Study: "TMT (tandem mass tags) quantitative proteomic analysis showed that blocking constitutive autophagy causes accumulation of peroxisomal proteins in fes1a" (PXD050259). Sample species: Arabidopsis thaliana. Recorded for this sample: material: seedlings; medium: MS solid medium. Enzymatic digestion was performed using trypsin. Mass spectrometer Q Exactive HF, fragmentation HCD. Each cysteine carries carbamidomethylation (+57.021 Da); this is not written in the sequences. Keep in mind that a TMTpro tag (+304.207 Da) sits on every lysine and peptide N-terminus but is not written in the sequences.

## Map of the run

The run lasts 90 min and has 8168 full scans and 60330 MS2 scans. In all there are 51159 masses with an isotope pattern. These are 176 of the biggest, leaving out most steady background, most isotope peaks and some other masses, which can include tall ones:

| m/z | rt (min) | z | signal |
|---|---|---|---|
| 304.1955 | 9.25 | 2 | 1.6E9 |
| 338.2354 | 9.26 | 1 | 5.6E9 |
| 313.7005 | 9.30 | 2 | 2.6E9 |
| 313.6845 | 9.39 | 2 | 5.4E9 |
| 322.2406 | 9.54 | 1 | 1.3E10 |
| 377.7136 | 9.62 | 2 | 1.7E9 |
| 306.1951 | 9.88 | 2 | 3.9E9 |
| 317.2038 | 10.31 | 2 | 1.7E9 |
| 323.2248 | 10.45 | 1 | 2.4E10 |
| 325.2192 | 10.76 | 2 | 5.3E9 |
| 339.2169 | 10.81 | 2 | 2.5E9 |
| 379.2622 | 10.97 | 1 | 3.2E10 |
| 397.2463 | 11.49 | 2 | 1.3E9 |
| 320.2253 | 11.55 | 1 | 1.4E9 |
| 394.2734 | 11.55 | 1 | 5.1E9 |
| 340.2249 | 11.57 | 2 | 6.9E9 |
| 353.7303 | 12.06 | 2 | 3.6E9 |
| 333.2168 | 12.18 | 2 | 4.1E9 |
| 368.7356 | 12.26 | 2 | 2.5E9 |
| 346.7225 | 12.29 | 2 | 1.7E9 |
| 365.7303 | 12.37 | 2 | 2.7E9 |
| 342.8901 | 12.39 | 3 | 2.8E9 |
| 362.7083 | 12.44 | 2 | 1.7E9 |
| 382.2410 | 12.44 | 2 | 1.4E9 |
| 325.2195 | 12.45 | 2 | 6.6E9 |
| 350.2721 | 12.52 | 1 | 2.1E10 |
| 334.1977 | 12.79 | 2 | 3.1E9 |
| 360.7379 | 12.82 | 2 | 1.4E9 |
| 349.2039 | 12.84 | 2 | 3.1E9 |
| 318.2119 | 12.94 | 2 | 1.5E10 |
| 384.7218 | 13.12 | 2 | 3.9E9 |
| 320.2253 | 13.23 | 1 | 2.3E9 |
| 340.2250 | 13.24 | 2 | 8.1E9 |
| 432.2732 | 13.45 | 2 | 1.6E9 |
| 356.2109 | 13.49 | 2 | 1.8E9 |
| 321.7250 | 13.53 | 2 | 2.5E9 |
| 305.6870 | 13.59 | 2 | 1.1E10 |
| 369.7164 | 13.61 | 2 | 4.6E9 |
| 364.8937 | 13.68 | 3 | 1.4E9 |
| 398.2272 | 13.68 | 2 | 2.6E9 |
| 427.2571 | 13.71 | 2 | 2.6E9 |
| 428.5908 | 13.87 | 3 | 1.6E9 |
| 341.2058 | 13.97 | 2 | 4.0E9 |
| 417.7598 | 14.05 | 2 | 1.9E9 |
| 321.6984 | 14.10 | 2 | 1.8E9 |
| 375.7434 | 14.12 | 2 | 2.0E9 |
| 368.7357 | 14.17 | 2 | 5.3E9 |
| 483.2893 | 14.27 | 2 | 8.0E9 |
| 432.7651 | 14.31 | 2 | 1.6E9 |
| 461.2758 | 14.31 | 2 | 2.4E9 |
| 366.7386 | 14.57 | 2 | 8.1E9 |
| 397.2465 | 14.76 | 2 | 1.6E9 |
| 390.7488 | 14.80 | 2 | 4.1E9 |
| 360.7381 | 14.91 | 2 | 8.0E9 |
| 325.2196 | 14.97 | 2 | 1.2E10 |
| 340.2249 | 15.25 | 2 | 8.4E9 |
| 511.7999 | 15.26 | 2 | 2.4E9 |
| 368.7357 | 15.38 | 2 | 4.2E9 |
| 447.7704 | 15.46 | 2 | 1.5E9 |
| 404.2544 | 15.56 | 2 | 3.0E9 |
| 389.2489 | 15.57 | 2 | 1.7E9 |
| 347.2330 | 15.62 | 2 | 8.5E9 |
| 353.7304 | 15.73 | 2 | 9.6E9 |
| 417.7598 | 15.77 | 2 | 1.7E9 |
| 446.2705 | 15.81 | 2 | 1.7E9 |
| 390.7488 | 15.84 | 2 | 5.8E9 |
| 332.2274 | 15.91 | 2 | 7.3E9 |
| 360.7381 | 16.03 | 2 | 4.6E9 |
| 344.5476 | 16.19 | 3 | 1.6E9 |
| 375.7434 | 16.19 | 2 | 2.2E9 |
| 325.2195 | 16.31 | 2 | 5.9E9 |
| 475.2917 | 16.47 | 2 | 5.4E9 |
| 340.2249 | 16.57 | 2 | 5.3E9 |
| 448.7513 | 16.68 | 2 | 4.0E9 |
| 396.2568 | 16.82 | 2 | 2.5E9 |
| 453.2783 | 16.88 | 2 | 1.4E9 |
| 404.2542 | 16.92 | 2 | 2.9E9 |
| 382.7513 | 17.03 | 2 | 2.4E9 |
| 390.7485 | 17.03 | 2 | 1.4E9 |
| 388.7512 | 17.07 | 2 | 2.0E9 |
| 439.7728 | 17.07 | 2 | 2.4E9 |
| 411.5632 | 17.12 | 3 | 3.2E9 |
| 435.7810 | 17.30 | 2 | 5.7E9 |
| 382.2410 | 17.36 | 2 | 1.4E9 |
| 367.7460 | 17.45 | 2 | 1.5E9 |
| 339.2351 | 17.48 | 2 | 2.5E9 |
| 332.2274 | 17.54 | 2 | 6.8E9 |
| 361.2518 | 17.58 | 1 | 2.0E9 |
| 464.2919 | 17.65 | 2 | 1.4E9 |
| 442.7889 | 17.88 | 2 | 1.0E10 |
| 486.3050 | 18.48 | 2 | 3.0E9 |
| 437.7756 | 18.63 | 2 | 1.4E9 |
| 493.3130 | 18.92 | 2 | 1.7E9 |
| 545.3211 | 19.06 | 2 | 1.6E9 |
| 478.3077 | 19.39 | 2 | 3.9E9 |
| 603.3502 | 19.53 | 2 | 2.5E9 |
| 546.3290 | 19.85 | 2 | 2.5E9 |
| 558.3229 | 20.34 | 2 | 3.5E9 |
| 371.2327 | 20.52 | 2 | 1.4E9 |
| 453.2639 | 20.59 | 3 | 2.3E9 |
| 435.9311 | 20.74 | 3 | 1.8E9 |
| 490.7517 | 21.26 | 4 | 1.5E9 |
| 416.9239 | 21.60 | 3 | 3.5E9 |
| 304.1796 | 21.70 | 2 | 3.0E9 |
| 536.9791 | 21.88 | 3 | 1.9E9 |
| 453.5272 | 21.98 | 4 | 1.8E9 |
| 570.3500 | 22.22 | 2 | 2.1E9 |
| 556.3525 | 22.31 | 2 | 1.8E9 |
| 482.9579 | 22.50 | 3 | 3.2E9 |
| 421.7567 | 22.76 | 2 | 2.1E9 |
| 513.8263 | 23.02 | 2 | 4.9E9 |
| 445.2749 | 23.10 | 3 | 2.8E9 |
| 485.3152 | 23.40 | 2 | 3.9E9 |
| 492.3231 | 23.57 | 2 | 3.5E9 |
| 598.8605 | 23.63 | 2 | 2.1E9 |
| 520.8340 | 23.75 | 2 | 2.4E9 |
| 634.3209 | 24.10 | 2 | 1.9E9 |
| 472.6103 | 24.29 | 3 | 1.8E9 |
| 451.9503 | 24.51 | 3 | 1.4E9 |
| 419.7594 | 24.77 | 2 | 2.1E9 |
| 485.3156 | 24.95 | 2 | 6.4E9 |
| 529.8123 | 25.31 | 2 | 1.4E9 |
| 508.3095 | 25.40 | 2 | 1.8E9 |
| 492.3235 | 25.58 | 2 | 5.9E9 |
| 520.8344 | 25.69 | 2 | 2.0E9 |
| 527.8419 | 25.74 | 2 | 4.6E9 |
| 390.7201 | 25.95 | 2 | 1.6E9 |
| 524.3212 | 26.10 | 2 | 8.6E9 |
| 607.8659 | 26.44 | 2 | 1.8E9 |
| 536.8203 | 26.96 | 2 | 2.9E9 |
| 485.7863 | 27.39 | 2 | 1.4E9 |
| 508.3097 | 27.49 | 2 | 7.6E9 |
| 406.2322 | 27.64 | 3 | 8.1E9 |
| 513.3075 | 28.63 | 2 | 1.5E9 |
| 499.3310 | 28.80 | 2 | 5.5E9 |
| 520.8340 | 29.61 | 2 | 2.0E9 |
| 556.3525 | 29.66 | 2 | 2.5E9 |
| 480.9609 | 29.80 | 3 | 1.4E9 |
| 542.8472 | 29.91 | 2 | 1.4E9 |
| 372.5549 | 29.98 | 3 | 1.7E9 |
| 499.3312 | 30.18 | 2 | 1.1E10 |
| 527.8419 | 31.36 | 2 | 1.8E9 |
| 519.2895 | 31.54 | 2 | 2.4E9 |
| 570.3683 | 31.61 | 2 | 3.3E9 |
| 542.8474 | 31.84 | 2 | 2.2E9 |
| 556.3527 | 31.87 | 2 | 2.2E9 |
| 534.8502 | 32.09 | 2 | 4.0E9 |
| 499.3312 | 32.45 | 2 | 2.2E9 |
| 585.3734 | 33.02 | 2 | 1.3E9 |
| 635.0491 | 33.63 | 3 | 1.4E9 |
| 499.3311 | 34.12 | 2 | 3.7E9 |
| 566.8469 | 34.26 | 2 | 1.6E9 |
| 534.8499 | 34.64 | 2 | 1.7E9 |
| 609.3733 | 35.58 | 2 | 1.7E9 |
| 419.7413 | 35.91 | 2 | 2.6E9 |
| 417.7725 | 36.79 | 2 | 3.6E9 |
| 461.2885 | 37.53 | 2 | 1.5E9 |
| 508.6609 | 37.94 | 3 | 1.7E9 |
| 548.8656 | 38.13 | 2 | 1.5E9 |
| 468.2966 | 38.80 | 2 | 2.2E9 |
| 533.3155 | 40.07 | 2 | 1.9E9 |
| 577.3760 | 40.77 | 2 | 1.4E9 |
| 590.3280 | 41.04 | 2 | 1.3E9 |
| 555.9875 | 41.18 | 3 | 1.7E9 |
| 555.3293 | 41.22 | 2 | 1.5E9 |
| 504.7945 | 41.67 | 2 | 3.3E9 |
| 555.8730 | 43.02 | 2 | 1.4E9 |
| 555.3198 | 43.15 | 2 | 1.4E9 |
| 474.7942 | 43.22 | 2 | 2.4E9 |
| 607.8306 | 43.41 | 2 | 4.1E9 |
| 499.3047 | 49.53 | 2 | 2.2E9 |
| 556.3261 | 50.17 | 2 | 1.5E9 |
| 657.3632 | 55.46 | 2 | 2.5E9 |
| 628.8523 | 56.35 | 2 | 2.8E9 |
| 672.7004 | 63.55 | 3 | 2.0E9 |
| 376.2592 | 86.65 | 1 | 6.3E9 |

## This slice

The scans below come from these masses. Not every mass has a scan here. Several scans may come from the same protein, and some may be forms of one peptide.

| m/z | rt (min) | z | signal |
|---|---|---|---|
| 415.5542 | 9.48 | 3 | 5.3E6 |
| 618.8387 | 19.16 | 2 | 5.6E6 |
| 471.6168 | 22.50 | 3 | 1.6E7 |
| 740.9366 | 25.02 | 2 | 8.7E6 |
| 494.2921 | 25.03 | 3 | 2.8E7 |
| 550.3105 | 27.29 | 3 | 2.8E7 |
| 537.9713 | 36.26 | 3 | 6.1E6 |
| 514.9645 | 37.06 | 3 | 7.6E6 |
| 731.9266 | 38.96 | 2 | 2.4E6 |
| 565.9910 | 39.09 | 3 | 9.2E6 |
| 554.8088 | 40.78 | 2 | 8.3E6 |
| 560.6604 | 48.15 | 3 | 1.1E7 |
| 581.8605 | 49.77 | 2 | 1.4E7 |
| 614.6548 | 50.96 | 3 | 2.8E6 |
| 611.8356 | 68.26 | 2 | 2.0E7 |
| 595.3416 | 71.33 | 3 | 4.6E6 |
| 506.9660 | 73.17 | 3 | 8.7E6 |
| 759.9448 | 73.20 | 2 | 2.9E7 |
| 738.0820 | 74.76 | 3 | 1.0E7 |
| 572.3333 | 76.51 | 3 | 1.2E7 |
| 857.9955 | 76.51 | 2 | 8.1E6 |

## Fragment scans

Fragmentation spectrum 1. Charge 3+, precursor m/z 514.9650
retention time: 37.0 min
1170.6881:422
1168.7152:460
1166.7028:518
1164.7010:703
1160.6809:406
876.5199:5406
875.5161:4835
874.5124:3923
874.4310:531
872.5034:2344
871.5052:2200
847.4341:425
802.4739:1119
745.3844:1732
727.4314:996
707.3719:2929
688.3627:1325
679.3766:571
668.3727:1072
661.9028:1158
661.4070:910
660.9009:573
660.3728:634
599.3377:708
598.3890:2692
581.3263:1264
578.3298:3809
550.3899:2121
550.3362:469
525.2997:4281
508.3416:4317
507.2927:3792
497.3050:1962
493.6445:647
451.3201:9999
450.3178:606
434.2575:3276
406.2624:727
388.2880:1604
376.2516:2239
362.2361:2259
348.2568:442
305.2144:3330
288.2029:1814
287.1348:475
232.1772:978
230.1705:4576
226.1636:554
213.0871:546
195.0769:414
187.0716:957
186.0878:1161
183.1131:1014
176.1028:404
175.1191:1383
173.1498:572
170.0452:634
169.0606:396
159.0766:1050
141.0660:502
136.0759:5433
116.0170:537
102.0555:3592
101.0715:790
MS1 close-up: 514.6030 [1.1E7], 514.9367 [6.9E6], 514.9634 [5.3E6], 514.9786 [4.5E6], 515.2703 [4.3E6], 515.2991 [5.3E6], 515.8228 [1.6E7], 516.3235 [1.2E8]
Call: AMAETGQVK (confidence 99%)
Fragment matches: 451.32 (y1 +K); 226.16 (y1++); 550.39 (y2 +V); 376.25 (b1 +A); 507.29 (b2 +M); 578.33 (b3 +A); 707.37 (b4 +E); 847.43 (b6-H2O); 348.26 (a1); 550.34 (a3); 679.38 (a4); 287.13 (internal-TGQ); 101.07 (imm Q); 102.06 (imm E); 305.21 (tag ion)
Another precursor seems to contribute: GYYGECGK [z=3] - 508.34 (y2); 525.30 (b2); 668.37 (y3); 688.36 (b3); 745.38 (b4); 874.43 (b5)

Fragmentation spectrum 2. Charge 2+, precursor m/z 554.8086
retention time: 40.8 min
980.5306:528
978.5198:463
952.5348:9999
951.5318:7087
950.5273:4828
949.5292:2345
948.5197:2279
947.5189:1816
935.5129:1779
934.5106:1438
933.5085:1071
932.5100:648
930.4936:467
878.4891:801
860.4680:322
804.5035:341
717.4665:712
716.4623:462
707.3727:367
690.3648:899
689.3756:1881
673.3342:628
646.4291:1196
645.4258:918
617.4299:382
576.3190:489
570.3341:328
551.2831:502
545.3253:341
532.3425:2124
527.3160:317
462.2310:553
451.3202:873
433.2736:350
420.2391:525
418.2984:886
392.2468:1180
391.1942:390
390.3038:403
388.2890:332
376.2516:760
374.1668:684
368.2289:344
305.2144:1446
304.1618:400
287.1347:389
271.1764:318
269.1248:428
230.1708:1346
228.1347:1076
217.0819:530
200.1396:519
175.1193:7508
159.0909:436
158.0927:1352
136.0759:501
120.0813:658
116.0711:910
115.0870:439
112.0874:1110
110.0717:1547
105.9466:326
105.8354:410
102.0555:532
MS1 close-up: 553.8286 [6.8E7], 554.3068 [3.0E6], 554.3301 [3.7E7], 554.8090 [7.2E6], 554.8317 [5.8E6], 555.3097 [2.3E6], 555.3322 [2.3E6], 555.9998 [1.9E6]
Call: DMVGNLR (confidence 95%)
Fragment matches: 175.12 (y1 +R); 689.38 (y6); 420.24 (b1 +D); 551.28 (b2 +M); 707.37 (b4 +VG); 934.51 (b6 +NL); 158.09 (y1-NH3); 271.18 (y2-NH3); 392.25 (a1); 112.09 (imm R-NH3); 305.21 (tag ion)

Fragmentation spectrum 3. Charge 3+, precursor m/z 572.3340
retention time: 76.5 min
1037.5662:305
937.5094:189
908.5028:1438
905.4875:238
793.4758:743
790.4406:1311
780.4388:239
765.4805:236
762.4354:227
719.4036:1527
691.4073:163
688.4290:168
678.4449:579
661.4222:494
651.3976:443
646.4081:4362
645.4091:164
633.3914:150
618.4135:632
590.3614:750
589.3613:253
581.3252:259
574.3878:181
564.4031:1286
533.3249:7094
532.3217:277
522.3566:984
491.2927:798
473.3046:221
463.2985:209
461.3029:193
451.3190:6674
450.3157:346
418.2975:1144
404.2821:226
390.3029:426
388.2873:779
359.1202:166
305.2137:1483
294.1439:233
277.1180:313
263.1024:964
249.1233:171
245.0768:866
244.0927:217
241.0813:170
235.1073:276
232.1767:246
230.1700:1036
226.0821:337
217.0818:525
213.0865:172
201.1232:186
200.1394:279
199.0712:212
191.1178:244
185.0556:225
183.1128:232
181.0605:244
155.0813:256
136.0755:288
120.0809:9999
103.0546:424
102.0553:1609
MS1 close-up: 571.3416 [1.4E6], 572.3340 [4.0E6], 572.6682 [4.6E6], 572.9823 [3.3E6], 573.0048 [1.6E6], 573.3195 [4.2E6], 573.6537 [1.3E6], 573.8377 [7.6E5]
Call: IDIFDENLK (confidence 99%)
Fragment matches: 451.32 (y1 +K); 564.40 (y2 +L); 678.44 (y3 +N); 418.30 (b1 +I); 533.32 (b2 +D); 646.41 (b3 +I); 793.48 (b4 +F); 908.50 (b5 +D); 661.42 (y3-NH3); 905.49 (y5-NH3); 390.30 (a1); 618.41 (a3); 765.48 (a4); 217.08 (internal-DE-CO); 226.08 (internal-EN-H2O); 235.11 (internal-FD-CO); 244.09 (internal-EN); 245.08 (internal-DE); 263.10 (internal-FD); 359.12 (internal-DEN); 102.06 (imm E); 120.08 (imm F); 305.21 (tag ion)

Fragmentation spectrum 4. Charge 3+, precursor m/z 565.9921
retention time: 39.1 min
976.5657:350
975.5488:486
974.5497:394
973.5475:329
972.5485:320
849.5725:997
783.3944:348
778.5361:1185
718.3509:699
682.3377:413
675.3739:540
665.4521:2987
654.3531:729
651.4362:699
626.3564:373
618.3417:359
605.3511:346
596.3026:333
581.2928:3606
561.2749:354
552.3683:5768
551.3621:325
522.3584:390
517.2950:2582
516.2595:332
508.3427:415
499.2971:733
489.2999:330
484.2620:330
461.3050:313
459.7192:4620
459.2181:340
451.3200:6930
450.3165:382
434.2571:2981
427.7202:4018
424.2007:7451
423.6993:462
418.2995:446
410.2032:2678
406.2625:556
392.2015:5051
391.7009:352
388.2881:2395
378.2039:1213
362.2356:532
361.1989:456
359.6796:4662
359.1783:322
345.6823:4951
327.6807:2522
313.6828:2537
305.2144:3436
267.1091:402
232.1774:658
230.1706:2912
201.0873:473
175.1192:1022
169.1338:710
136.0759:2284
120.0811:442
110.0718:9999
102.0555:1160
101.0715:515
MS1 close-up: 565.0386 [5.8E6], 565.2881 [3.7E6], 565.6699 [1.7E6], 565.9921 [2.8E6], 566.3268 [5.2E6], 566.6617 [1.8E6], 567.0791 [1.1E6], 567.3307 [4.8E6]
Call: EM[Oxidation]HEALLTK (confidence 99%)
Fragment matches: 451.32 (y1 +K); 552.37 (y2 +T); 665.45 (y3 +L); 778.54 (y4 +L); 849.57 (y5 +A); 434.26 (b1 +E); 581.29 (b2 +M[Oxidation]); 718.35 (b3 +H); 359.68 (b3++); 424.20 (b4++ +E); 459.72 (b5++ +A); 516.26 (b6++ +L); 517.30 (b2-CH4SO); 654.35 (b3-CH4SO); 783.39 (b4-CH4SO); 406.26 (a1); 201.09 (internal-EA); 267.11 (internal-HE); 102.06 (imm E); 110.07 (imm H); 305.21 (tag ion)

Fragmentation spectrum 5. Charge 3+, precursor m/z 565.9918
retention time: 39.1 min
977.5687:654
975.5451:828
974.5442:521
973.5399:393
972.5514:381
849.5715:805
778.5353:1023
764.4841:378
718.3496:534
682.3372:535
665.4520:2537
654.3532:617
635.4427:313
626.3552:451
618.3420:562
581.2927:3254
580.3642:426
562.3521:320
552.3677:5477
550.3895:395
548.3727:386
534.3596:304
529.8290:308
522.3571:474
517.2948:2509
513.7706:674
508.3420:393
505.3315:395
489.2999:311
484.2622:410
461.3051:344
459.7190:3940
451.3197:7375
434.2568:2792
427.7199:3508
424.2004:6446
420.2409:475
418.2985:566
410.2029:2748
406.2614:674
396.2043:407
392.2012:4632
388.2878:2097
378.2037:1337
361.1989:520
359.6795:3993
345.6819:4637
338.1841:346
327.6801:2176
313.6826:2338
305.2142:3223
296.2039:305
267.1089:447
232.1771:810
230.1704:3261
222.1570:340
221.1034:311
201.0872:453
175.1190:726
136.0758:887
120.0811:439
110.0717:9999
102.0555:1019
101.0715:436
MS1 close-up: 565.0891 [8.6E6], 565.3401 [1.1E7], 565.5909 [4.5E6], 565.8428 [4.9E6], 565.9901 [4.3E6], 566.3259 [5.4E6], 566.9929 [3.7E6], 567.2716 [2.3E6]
Same precursor as scan 4 and at about the same time. Shared peaks include scan 4's b3++, b4++, b5++, y1, y2, y3, y4 and y5.
Call: EM[Oxidation]HEALLTK (confidence 99%)
Fragment matches: 451.32 (y1 +K); 552.37 (y2 +T); 665.45 (y3 +L); 778.54 (y4 +L); 849.57 (y5 +A); 434.26 (b1 +E); 581.29 (b2 +M[Oxidation]); 718.35 (b3 +H); 359.68 (b3++); 424.20 (b4++ +E); 459.72 (b5++ +A); 534.36 (y2-H2O); 517.29 (b2-CH4SO); 654.35 (b3-CH4SO); 406.26 (a1); 201.09 (internal-EA); 267.11 (internal-HE); 102.06 (imm E); 110.07 (imm H); 305.21 (tag ion)

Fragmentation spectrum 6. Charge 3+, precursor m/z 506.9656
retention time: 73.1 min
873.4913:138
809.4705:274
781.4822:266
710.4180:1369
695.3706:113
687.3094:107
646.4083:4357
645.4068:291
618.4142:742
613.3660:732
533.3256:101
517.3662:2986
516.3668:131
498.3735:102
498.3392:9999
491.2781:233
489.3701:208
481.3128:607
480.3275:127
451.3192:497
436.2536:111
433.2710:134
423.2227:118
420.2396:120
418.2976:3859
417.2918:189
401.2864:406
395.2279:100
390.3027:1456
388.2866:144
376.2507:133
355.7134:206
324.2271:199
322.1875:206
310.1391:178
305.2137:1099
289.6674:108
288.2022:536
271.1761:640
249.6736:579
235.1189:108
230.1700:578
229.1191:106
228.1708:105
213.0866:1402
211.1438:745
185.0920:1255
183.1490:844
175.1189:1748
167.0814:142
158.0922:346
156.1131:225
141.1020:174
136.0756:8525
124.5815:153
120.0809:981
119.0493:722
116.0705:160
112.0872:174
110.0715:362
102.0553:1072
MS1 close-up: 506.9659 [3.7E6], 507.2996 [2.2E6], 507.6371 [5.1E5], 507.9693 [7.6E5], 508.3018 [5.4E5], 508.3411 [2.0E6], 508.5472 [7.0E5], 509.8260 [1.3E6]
Call: IVEYPDPILR (confidence 99%)
Fragment matches: 175.12 (y1 +R); 288.20 (y2 +L); 401.29 (y3 +I); 498.34 (y4 +P); 249.67 (y4++); 613.37 (y5 +D); 710.42 (y6 +P); 355.71 (y6++); 418.30 (b1 +I); 517.37 (b2 +V); 646.41 (b3 +E); 809.47 (b4 +Y); 158.09 (y1-NH3); 271.18 (y2-NH3); 480.33 (y4-H2O); 481.31 (y4-NH3); 390.30 (a1); 489.37 (a2); 618.41 (a3); 781.48 (a4); 183.15 (internal-PI-CO); 185.09 (internal-PD-CO); 211.14 (internal-PI); 213.09 (internal-PD); 229.12 (internal-VE); 310.14 (internal-PDP); 324.23 (internal-PIL); 423.22 (internal-PDPI); 102.06 (imm E); 112.09 (imm R-NH3); 136.08 (imm Y); 305.21 (tag ion)

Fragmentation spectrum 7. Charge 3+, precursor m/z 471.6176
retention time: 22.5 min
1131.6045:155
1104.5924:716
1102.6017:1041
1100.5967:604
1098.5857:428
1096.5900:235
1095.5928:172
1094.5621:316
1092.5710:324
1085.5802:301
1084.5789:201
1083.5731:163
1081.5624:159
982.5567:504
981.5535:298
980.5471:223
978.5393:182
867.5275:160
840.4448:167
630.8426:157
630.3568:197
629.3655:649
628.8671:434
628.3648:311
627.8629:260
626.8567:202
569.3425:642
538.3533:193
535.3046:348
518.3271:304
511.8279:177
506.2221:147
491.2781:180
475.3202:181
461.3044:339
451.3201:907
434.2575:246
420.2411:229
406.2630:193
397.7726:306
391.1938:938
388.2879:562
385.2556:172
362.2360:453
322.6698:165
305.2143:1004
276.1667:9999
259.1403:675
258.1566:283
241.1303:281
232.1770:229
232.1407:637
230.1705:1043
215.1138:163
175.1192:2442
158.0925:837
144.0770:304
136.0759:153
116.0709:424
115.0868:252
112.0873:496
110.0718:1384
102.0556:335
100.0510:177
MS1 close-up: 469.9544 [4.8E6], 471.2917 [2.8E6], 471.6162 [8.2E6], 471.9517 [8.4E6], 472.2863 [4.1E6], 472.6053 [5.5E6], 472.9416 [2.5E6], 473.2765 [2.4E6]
Call: GKIDDTR (confidence 98%)
Fragment matches: 175.12 (y1 +R); 276.17 (y2 +T); 391.19 (y3 +D); 506.22 (y4 +D); 362.24 (b1 +G); 397.77 (b2++ +K); 511.83 (b4++ +ID); 569.34 (b5++ +D); 158.09 (y1-NH3); 258.16 (y2-H2O); 259.14 (y2-NH3); 112.09 (imm R-NH3); 305.21 (tag ion)

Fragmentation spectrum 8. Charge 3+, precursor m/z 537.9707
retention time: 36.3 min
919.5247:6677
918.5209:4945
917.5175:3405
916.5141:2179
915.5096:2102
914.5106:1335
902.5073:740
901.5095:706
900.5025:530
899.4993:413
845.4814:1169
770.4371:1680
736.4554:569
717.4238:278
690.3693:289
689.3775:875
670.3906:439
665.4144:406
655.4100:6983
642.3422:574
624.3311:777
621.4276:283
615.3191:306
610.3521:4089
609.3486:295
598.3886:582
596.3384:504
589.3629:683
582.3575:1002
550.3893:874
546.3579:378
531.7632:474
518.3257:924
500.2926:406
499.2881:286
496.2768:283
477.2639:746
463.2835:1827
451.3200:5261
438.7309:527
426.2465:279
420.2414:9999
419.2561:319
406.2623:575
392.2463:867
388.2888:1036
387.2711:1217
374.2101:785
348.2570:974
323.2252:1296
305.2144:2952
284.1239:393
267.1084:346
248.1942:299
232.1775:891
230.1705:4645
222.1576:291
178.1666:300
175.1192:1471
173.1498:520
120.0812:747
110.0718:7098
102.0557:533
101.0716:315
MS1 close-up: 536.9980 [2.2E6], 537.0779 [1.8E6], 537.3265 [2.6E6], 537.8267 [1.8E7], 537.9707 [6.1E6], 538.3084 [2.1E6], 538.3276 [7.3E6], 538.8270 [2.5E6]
Call: SAFHEADVK (confidence 99%)
Fragment matches: 451.32 (y1 +K); 550.39 (y2 +V); 665.41 (y3 +D); 736.46 (y4 +A); 392.25 (b1 +S); 463.28 (b2 +A); 610.35 (b3 +F); 374.21 (b4++ +H); 438.73 (b5++ +E); 531.76 (b7++ +AD); 582.36 (a3); 102.06 (imm E); 110.07 (imm H); 120.08 (imm F); 305.21 (tag ion)

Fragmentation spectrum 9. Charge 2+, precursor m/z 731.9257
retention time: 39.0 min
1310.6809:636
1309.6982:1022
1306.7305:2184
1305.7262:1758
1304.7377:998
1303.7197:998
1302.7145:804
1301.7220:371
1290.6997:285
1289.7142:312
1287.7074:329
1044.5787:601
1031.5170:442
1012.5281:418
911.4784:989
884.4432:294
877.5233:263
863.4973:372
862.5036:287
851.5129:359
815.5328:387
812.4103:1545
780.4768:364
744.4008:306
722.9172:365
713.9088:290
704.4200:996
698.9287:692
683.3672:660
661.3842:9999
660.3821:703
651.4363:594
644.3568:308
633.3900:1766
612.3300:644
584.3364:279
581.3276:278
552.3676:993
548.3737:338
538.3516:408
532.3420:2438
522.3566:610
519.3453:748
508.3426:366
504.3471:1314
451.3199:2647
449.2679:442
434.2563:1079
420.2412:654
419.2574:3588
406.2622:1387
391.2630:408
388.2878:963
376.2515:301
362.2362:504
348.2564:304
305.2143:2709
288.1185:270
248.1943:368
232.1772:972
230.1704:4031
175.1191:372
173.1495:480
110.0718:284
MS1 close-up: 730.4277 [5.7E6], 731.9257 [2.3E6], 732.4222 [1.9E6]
Call: GSYAEVTK (confidence 99%)
Fragment matches: 451.32 (y1 +K); 552.37 (y2 +T); 651.44 (y3 +V); 780.48 (y4 +E); 851.51 (y5 +A); 362.24 (b1 +G); 449.27 (b2 +S); 612.33 (b3 +Y); 683.37 (b4 +A); 812.41 (b5 +E); 911.48 (b6 +V); 1012.53 (b7 +T); 584.34 (a3); 722.92 (parent-H2O++); 305.21 (tag ion)

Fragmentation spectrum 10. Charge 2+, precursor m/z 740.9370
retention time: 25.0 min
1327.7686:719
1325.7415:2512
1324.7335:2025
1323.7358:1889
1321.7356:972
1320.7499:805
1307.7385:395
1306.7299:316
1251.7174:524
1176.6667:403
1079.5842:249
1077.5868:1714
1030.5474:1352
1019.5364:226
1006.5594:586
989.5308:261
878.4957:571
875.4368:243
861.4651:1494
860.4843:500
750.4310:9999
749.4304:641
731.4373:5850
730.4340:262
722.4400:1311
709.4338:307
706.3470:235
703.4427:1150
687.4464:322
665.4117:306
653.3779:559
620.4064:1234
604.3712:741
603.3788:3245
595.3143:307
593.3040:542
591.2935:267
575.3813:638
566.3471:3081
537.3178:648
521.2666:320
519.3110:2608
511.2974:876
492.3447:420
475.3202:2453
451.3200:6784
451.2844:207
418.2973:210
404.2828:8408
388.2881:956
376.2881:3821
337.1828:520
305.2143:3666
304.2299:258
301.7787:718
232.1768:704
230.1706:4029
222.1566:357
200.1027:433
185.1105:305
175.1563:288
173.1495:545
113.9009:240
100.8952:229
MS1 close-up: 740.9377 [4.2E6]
Call: VAQQPSDK (confidence 99%)
Fragment matches: 451.32 (y1 +K); 566.35 (y2 +D); 653.38 (y3 +S); 750.43 (y4 +P); 878.50 (y5 +Q); 1077.59 (y7 +AQ); 404.28 (b1 +V); 475.32 (b2 +A); 603.38 (b3 +Q); 731.44 (b4 +Q); 1030.55 (b7 +PSD); 860.48 (y5-H2O); 861.47 (y5-NH3); 989.53 (y6-NH3); 376.29 (a1); 575.38 (a3); 703.44 (a4); 200.10 (internal-AQ); 305.21 (tag ion)

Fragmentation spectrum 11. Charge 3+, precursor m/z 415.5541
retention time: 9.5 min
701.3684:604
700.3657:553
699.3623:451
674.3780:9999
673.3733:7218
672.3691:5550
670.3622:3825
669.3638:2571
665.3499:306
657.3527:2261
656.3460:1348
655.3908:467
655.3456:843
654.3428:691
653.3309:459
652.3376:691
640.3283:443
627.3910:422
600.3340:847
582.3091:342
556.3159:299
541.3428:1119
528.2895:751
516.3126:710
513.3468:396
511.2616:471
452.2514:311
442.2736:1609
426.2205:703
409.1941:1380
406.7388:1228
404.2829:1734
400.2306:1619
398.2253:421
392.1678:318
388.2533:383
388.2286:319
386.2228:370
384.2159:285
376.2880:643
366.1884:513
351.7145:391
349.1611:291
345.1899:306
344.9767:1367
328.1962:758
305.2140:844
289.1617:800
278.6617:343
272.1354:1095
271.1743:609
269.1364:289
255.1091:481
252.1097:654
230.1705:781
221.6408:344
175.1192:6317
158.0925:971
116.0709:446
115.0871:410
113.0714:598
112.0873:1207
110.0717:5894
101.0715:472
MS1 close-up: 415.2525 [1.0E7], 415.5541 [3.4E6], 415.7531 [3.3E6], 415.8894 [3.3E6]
Call: M[Oxidation]QHQGPAR (confidence 98%)
Fragment matches: 175.12 (y1 +R); 400.23 (y4 +GPA); 528.29 (y5 +Q); 665.35 (y6 +H); 452.25 (b1 +M[Oxidation]); 158.09 (y1-NH3); 511.26 (y5-NH3); 516.31 (b2-CH4SO); 699.36 (b3-H2O); 101.07 (imm Q); 110.07 (imm H); 112.09 (imm R-NH3); 305.21 (tag ion)

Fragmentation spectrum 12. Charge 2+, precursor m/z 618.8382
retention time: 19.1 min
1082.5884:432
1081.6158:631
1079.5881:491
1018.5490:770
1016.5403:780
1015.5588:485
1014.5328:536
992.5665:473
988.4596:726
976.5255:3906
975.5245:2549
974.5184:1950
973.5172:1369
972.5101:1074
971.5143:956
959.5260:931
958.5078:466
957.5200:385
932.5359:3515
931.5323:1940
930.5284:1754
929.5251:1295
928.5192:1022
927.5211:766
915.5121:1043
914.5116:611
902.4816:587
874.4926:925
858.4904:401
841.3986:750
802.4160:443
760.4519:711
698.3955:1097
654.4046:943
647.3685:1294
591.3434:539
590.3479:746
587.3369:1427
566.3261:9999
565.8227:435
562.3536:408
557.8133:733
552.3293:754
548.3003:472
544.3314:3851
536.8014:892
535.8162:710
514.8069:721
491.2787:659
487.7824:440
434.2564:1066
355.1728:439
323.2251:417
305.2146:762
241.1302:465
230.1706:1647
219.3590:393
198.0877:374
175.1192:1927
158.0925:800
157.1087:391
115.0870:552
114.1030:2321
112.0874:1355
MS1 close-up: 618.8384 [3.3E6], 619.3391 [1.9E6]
Call: unknown

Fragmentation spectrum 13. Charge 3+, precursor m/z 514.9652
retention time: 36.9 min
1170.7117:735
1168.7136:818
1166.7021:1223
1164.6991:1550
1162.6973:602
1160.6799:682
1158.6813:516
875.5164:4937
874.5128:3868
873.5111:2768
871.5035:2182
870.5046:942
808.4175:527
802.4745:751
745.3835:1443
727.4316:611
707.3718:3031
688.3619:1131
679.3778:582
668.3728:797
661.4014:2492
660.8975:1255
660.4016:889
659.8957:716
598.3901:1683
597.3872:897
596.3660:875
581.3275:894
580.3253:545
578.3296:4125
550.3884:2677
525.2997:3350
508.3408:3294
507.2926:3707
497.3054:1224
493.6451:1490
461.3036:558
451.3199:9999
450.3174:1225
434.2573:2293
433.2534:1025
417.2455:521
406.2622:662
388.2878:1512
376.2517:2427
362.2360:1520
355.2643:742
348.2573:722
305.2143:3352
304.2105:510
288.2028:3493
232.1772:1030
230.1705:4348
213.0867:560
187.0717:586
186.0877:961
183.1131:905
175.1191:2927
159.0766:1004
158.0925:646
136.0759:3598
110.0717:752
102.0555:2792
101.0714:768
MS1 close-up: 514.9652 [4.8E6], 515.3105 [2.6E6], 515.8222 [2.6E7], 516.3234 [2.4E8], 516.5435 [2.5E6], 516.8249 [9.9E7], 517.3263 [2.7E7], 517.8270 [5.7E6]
The same precursor as scan 1 and at about the same time. Recurring here: scan 1's b1, b2, b3, b4, y1 and y2.
Call: AMAETGQVK (confidence 99%)
Fragment matches: 451.32 (y1 +K); 550.39 (y2 +V); 376.25 (b1 +A); 507.29 (b2 +M); 578.33 (b3 +A); 707.37 (b4 +E); 808.42 (b5 +T); 348.26 (a1); 679.38 (a4); 101.07 (imm Q); 102.06 (imm E); 305.21 (tag ion)

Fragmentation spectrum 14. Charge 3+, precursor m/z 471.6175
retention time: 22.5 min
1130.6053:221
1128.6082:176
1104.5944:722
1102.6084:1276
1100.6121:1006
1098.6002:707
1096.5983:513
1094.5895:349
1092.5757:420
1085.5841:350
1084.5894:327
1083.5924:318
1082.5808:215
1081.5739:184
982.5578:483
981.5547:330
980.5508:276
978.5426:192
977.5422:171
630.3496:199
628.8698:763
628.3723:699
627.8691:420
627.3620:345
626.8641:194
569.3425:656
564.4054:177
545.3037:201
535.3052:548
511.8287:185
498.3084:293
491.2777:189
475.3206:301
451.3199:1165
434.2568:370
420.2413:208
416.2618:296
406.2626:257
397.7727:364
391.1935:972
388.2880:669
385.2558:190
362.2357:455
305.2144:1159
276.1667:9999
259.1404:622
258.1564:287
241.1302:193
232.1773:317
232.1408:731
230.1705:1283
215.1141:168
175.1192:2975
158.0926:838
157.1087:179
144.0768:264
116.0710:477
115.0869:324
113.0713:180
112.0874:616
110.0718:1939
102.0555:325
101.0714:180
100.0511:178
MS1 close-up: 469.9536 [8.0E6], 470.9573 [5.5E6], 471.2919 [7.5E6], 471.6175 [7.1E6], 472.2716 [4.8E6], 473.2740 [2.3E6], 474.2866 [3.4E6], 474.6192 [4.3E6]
Same precursor as scan 7 and at about the same time. Shared peaks include that scan's b1, b2++, b4++, b5++, y1, y2 and y3.
Call: GKIDDTR (confidence 85%); GLDKDTR (confidence 10%)
Another sequence also explains some of the peaks.
Fragment matches for the leading candidate: 175.12 (y1 +R); 276.17 (y2 +T); 391.19 (y3 +D); 362.24 (b1 +G); 397.77 (b2++ +K); 511.83 (b4++ +ID); 569.34 (b5++ +D); 157.11 (y1-H2O); 158.09 (y1-NH3); 258.16 (y2-H2O); 259.14 (y2-NH3); 112.09 (imm R-NH3); 305.21 (tag ion)

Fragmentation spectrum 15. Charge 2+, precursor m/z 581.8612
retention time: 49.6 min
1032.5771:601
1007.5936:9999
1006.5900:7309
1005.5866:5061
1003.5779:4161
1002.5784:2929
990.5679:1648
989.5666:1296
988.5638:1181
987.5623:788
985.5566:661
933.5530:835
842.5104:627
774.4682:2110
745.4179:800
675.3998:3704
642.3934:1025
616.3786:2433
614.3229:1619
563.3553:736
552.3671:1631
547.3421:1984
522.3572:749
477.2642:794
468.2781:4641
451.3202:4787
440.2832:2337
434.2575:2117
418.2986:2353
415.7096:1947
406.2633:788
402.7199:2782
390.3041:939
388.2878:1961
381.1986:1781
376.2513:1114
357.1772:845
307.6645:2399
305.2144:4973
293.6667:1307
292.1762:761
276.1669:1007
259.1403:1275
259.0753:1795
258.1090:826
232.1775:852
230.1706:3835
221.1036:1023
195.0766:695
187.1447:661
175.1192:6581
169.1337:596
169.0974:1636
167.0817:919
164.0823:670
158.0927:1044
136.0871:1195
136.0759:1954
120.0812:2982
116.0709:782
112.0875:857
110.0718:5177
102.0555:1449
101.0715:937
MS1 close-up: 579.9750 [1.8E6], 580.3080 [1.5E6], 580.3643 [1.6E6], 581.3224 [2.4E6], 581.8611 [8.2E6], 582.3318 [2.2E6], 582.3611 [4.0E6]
Call: IEQVITR (confidence 99%)
Fragment matches: 175.12 (y1 +R); 276.17 (y2 +T); 616.38 (y5 +QVI); 745.42 (y6 +E); 418.30 (b1 +I); 547.34 (b2 +E); 675.40 (b3 +Q); 774.47 (b4 +V); 158.09 (y1-NH3); 259.14 (y2-NH3); 390.30 (a1); 101.07 (imm Q); 102.06 (imm E); 112.09 (imm R-NH3); 305.21 (tag ion)

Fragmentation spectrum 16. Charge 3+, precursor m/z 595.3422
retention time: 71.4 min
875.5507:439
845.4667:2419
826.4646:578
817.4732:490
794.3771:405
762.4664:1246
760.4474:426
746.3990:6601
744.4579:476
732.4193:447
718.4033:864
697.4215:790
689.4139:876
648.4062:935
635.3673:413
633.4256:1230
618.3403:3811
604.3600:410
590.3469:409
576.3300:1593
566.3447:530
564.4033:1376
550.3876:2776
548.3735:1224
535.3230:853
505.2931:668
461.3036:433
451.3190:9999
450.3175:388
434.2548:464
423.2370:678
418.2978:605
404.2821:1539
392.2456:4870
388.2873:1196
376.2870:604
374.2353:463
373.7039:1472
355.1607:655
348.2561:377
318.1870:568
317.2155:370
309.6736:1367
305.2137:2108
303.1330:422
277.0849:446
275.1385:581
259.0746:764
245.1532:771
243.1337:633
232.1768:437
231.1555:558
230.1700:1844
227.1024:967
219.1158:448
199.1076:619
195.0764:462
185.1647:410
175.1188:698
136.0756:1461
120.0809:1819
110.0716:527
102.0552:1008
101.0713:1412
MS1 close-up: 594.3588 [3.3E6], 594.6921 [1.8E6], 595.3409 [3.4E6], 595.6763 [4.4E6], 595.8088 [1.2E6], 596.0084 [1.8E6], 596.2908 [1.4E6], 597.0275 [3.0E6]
Call: SPEQVLEM[Oxidation]VK (confidence 99%)
Fragment matches: 451.32 (y1 +K); 550.39 (y2 +V); 697.42 (y3 +M[Oxidation]); 826.46 (y4 +E); 392.25 (b1 +S); 618.34 (b3 +PE); 746.40 (b4 +Q); 845.47 (b5 +V); 633.43 (y3-CH4SO); 762.47 (y4-CH4SO); 875.55 (y5-CH4SO); 461.30 (a2); 590.35 (a3); 718.40 (a4); 817.47 (a5); 199.11 (internal-PE-CO); 227.10 (internal-PE); 243.13 (internal-LE); 259.07 (internal-EM[Oxidation]-H2O); 277.08 (internal-EM[Oxidation]); 355.16 (internal-PEQ); 101.07 (imm Q); 102.06 (imm E); 305.21 (tag ion)

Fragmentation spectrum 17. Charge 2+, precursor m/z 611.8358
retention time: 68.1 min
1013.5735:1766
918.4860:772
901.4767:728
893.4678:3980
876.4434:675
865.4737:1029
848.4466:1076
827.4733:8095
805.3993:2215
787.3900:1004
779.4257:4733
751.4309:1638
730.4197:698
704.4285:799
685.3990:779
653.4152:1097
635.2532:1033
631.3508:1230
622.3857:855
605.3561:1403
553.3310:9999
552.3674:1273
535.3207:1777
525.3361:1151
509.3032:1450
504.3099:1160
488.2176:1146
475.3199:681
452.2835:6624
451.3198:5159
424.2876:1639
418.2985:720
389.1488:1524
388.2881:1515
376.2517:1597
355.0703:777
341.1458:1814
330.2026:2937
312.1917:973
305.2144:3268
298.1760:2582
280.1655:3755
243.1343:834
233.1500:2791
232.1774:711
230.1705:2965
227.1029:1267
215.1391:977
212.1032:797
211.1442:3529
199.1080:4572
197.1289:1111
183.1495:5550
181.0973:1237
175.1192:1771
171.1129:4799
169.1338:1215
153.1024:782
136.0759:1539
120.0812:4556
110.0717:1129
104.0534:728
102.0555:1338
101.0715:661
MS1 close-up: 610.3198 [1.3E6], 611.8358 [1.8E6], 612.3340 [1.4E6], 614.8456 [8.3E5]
Call: FTPENPTL (confidence 95%)
Fragment matches: 233.15 (y2 +TL); 330.20 (y3 +P); 452.28 (b1 +F); 553.33 (b2 +T); 779.43 (b4 +PE); 893.47 (b5 +N); 215.14 (y2-H2O); 312.19 (y3-H2O); 535.32 (b2-H2O); 876.44 (b5-NH3); 424.29 (a1); 525.34 (a2); 622.39 (a3); 751.43 (a4); 865.47 (a5); 341.15 (internal-PEN); 102.06 (imm E); 120.08 (imm F); 305.21 (tag ion)

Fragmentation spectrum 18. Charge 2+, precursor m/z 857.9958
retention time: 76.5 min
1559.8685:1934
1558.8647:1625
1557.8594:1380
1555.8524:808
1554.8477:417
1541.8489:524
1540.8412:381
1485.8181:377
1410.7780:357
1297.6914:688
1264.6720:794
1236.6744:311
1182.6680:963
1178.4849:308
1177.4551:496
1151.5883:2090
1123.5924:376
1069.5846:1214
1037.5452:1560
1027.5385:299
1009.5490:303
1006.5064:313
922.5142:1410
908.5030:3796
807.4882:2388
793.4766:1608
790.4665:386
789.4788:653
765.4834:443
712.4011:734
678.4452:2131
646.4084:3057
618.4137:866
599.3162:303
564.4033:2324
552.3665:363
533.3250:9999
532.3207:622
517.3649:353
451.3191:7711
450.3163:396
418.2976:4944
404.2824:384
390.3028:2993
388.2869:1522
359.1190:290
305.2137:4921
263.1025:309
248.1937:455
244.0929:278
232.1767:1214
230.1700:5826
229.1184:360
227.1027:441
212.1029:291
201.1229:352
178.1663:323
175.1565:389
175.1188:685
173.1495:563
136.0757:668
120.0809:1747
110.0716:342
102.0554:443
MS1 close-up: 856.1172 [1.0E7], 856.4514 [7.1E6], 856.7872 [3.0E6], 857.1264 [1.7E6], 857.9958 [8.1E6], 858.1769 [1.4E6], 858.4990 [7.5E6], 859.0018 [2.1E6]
The same neutral mass as scan 3, at another charge and at about the same time. Recurring here: scan 3's b1, b2, b3, b4, b5, y1, y2 and y3.
Call: IDIFDENLK (confidence 99%)
Fragment matches: 451.32 (y1 +K); 564.40 (y2 +L); 678.45 (y3 +N); 807.49 (y4 +E); 922.51 (y5 +D); 1069.58 (y6 +F); 1182.67 (y7 +I); 1297.69 (y8 +D); 418.30 (b1 +I); 533.33 (b2 +D); 646.41 (b3 +I); 793.48 (b4 +F); 908.50 (b5 +D); 1037.55 (b6 +E); 1151.59 (b7 +N); 1264.67 (b8 +L); 789.48 (y4-H2O); 790.47 (y4-NH3); 390.30 (a1); 618.41 (a3); 765.48 (a4); 1009.55 (a6); 1123.59 (a7); 1236.67 (a8); 201.12 (internal-DI-CO); 229.12 (internal-DI); 244.09 (internal-EN); 263.10 (internal-FD); 359.12 (internal-DEN); 102.06 (imm E); 120.08 (imm F); 305.21 (tag ion)

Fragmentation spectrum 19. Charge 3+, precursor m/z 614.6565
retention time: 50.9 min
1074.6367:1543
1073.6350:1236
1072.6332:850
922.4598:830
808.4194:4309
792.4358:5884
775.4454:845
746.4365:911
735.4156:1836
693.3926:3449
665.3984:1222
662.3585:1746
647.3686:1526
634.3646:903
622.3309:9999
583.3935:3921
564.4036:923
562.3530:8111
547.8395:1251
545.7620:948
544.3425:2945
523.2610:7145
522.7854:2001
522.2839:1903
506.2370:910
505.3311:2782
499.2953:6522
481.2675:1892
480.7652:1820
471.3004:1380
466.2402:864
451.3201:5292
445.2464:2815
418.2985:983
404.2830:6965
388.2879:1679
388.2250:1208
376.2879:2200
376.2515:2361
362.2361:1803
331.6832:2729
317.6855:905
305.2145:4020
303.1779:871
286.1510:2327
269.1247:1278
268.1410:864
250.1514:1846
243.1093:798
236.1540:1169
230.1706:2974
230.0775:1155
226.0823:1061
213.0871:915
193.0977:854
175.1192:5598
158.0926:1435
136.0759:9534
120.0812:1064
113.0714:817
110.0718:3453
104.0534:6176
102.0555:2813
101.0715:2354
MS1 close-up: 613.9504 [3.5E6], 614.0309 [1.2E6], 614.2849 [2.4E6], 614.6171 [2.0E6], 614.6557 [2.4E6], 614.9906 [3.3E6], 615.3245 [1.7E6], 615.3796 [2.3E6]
Call: VTGMDNQGIVGYQR (confidence 99%)
Fragment matches: 175.12 (y1 +R); 303.18 (y2 +Q); 466.24 (y3 +Y); 523.26 (y4 +G); 622.33 (y5 +V); 735.42 (y6 +I); 792.44 (y7 +G); 404.28 (b1 +V); 505.33 (b2 +T); 562.35 (b3 +G); 693.39 (b4 +M); 808.42 (b5 +D); 922.46 (b6 +N); 158.09 (y1-NH3); 286.15 (y2-NH3); 506.24 (y4-NH3); 544.34 (b3-H2O); 376.29 (a1); 665.40 (a4); 230.08 (internal-DN); 243.11 (internal-NQ); 101.07 (imm Q); 104.05 (imm M); 136.08 (imm Y); 305.21 (tag ion)

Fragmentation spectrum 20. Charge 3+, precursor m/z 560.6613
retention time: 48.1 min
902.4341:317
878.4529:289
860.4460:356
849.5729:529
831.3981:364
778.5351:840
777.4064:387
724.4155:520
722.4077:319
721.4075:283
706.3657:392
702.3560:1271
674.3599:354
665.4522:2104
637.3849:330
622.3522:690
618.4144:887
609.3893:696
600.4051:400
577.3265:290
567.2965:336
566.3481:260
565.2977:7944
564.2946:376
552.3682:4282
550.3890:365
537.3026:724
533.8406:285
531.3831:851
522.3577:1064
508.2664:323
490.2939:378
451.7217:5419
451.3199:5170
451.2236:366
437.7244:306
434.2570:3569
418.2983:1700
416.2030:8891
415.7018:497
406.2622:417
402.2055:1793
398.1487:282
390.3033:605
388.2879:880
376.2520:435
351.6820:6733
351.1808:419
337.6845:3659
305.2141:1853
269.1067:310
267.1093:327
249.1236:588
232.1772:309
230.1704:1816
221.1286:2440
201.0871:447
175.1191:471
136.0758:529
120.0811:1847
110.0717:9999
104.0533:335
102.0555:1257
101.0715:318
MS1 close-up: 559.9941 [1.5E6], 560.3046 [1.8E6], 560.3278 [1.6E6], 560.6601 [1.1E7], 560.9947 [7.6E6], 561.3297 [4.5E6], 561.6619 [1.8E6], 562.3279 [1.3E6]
Relative to scan 5, the neutral mass is about 15.99 Da lighter. Recurring here: scan 5's b1, y1, y2, y3, y4 and y5. Shifted by that mass, divided by the ion's charge: that scan's b2 to 565.30, b3 to 702.36, b3++ to 351.68, b4++ to 416.20, b5++ to 451.72.
Call: EMHEALLTK (confidence 99%)
Fragment matches: 451.32 (y1 +K); 552.37 (y2 +T); 665.45 (y3 +L); 778.54 (y4 +L); 849.57 (y5 +A); 434.26 (b1 +E); 565.30 (b2 +M); 702.36 (b3 +H); 351.68 (b3++); 831.40 (b4 +E); 416.20 (b4++); 902.43 (b5 +A); 451.72 (b5++); 508.27 (b6++ +L); 406.26 (a1); 537.30 (a2); 674.36 (a3); 201.09 (internal-EA); 267.11 (internal-HE); 269.11 (internal-MH); 398.15 (internal-MHE); 102.06 (imm E); 104.05 (imm M); 110.07 (imm H); 305.21 (tag ion)

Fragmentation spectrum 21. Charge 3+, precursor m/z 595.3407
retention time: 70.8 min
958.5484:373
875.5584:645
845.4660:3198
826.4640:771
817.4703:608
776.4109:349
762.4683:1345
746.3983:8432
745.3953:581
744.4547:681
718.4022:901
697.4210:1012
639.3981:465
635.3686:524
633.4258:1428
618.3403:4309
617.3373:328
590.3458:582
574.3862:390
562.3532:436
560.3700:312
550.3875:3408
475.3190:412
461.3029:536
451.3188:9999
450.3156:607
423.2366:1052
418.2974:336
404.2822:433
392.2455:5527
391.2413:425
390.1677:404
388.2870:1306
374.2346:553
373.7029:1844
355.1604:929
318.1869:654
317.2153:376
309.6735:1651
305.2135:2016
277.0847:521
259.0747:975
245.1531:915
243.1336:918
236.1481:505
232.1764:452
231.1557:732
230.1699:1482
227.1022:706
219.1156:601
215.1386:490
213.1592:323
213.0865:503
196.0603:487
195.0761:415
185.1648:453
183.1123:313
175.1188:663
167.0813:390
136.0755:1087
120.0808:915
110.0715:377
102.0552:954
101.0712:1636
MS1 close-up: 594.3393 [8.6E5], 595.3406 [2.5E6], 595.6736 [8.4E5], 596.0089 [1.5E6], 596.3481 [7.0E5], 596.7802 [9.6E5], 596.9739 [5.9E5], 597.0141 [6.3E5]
The same precursor as scan 16. Shared peaks include that scan's b1, b3, b4, b5, y1, y2, y3 and y4.
Call: SPEQVLEM[Oxidation]VK (confidence 99%)
Fragment matches: 451.32 (y1 +K); 550.39 (y2 +V); 697.42 (y3 +M[Oxidation]); 826.46 (y4 +E); 392.25 (b1 +S); 618.34 (b3 +PE); 746.40 (b4 +Q); 845.47 (b5 +V); 958.55 (b6 +L); 633.43 (y3-CH4SO); 762.47 (y4-CH4SO); 461.30 (a2); 590.35 (a3); 718.40 (a4); 817.47 (a5); 185.16 (internal-VL-CO); 213.16 (internal-VL); 215.14 (internal-LE-CO); 227.10 (internal-PE); 243.13 (internal-LE); 259.07 (internal-EM[Oxidation]-H2O); 277.08 (internal-EM[Oxidation]); 355.16 (internal-PEQ); 390.17 (internal-LEM[Oxidation]); 101.07 (imm Q); 102.06 (imm E); 305.21 (tag ion)

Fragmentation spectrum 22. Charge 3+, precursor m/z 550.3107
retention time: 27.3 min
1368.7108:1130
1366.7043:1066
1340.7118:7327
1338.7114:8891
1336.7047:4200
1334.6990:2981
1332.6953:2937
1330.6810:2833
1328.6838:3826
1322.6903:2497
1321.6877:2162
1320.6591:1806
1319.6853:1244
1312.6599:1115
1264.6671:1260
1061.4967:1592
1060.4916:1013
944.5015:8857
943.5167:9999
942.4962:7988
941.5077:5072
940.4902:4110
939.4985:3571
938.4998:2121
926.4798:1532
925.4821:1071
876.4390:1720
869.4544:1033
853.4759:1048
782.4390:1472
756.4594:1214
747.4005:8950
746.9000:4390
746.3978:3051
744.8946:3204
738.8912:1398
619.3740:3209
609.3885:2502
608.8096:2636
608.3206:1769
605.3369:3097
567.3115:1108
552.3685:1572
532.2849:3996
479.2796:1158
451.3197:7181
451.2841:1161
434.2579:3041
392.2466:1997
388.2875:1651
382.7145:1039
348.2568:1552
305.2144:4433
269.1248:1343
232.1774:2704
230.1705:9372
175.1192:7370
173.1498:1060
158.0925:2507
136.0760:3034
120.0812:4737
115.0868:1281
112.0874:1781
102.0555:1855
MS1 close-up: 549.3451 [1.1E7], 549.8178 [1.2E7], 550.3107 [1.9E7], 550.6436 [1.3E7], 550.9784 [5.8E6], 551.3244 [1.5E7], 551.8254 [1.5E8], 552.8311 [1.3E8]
Call: SSEREFGTK (confidence 99%)
Fragment matches: 451.32 (y1 +K); 552.37 (y2 +T); 609.39 (y3 +G); 756.46 (y4 +F); 392.25 (b1 +S); 479.28 (b2 +S); 608.32 (b3 +E); 382.71 (b4++ +R); 747.40 (b4-NH3); 876.44 (b5-NH3); 451.28 (a2); 102.06 (imm E); 112.09 (imm R-NH3); 120.08 (imm F); 305.21 (tag ion)

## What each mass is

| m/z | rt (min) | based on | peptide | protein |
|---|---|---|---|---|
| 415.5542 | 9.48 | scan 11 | M[Oxidation]QHQGPAR | VPS35A |
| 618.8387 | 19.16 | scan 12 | unassigned | - |
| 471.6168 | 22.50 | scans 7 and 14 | GKIDDTR | VPS35A |
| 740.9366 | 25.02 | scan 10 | VAQQPSDK | F14P3.15 |
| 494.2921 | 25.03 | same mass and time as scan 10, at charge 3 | VAQQPSDK | F14P3.15 |
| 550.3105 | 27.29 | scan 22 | SSEREFGTK | F14P3.15 |
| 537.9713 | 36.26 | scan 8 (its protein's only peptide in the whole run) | SAFHEADVK | Peroxisomal ATPase PEX1 (A0A7G2F9D1) (rests on one peptide) |
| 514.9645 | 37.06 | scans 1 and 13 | AMAETGQVK | PTAC12 |
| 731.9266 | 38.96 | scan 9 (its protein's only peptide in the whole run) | GSYAEVTK | Uncharacterized protein At3g21300 (Q8RXV6) (rests on one peptide) |
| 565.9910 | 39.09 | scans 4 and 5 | EM[Oxidation]HEALLTK | PTAC12 |
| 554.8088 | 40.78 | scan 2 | DMVGNLR | SYP51 (or a close relative) |
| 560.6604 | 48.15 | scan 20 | EMHEALLTK | PTAC12 |
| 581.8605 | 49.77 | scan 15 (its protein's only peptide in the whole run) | IEQVITR | ILL4 (rests on one peptide) |
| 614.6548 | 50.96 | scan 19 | VTGMDNQGIVGYQR | SYP51 |
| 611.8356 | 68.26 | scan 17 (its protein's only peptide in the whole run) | FTPENPTL | MSRB2 (rests on one peptide) |
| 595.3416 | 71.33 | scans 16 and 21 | SPEQVLEM[Oxidation]VK | F14P3.15 |
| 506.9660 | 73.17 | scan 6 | IVEYPDPILR | PDF1B |
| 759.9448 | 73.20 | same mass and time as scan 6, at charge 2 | IVEYPDPILR | PDF1B |
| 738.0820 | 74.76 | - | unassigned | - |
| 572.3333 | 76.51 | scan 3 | IDIFDENLK | PDF1B |
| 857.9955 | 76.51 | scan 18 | IDIFDENLK | PDF1B |

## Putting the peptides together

- Scans 1, 4, 5, 13 and 20: 2 peptides of Protein PLASTID TRANSCRIPTIONALLY ACTIVE 12, chloroplastic (PTAC12, F4IHY7). These scans cover residues 260-268 and 428-436 of its 527 residues.
- Scans 2 and 19: 2 peptides of Syntaxin-51 (SYP51, Q9SA23). These scans cover residues 82-88 and 123-136 of its 232 residues. 1 of the peptides could also come from a close relative.
- Scans 3, 6 and 18: 2 peptides of Peptide deformylase 1B, chloroplastic/mitochondrial (PDF1B, Q9FUZ2). These scans cover residues 83-92 and 98-106 of its 273 residues.
- Scans 7, 11 and 14: 2 peptides of Vacuolar protein sorting-associated protein 35A (VPS35A, Q7X659). These scans cover residues 193-200 and 381-387 of its 787 residues.
- Scans 10, 16, 21 and 22: 3 peptides of Eukaryotic translation initiation factor 3 subunit M (F14P3.15, Q8W4A0). These scans cover residues 92-101, 107-114 and 360-368 of its 417 residues.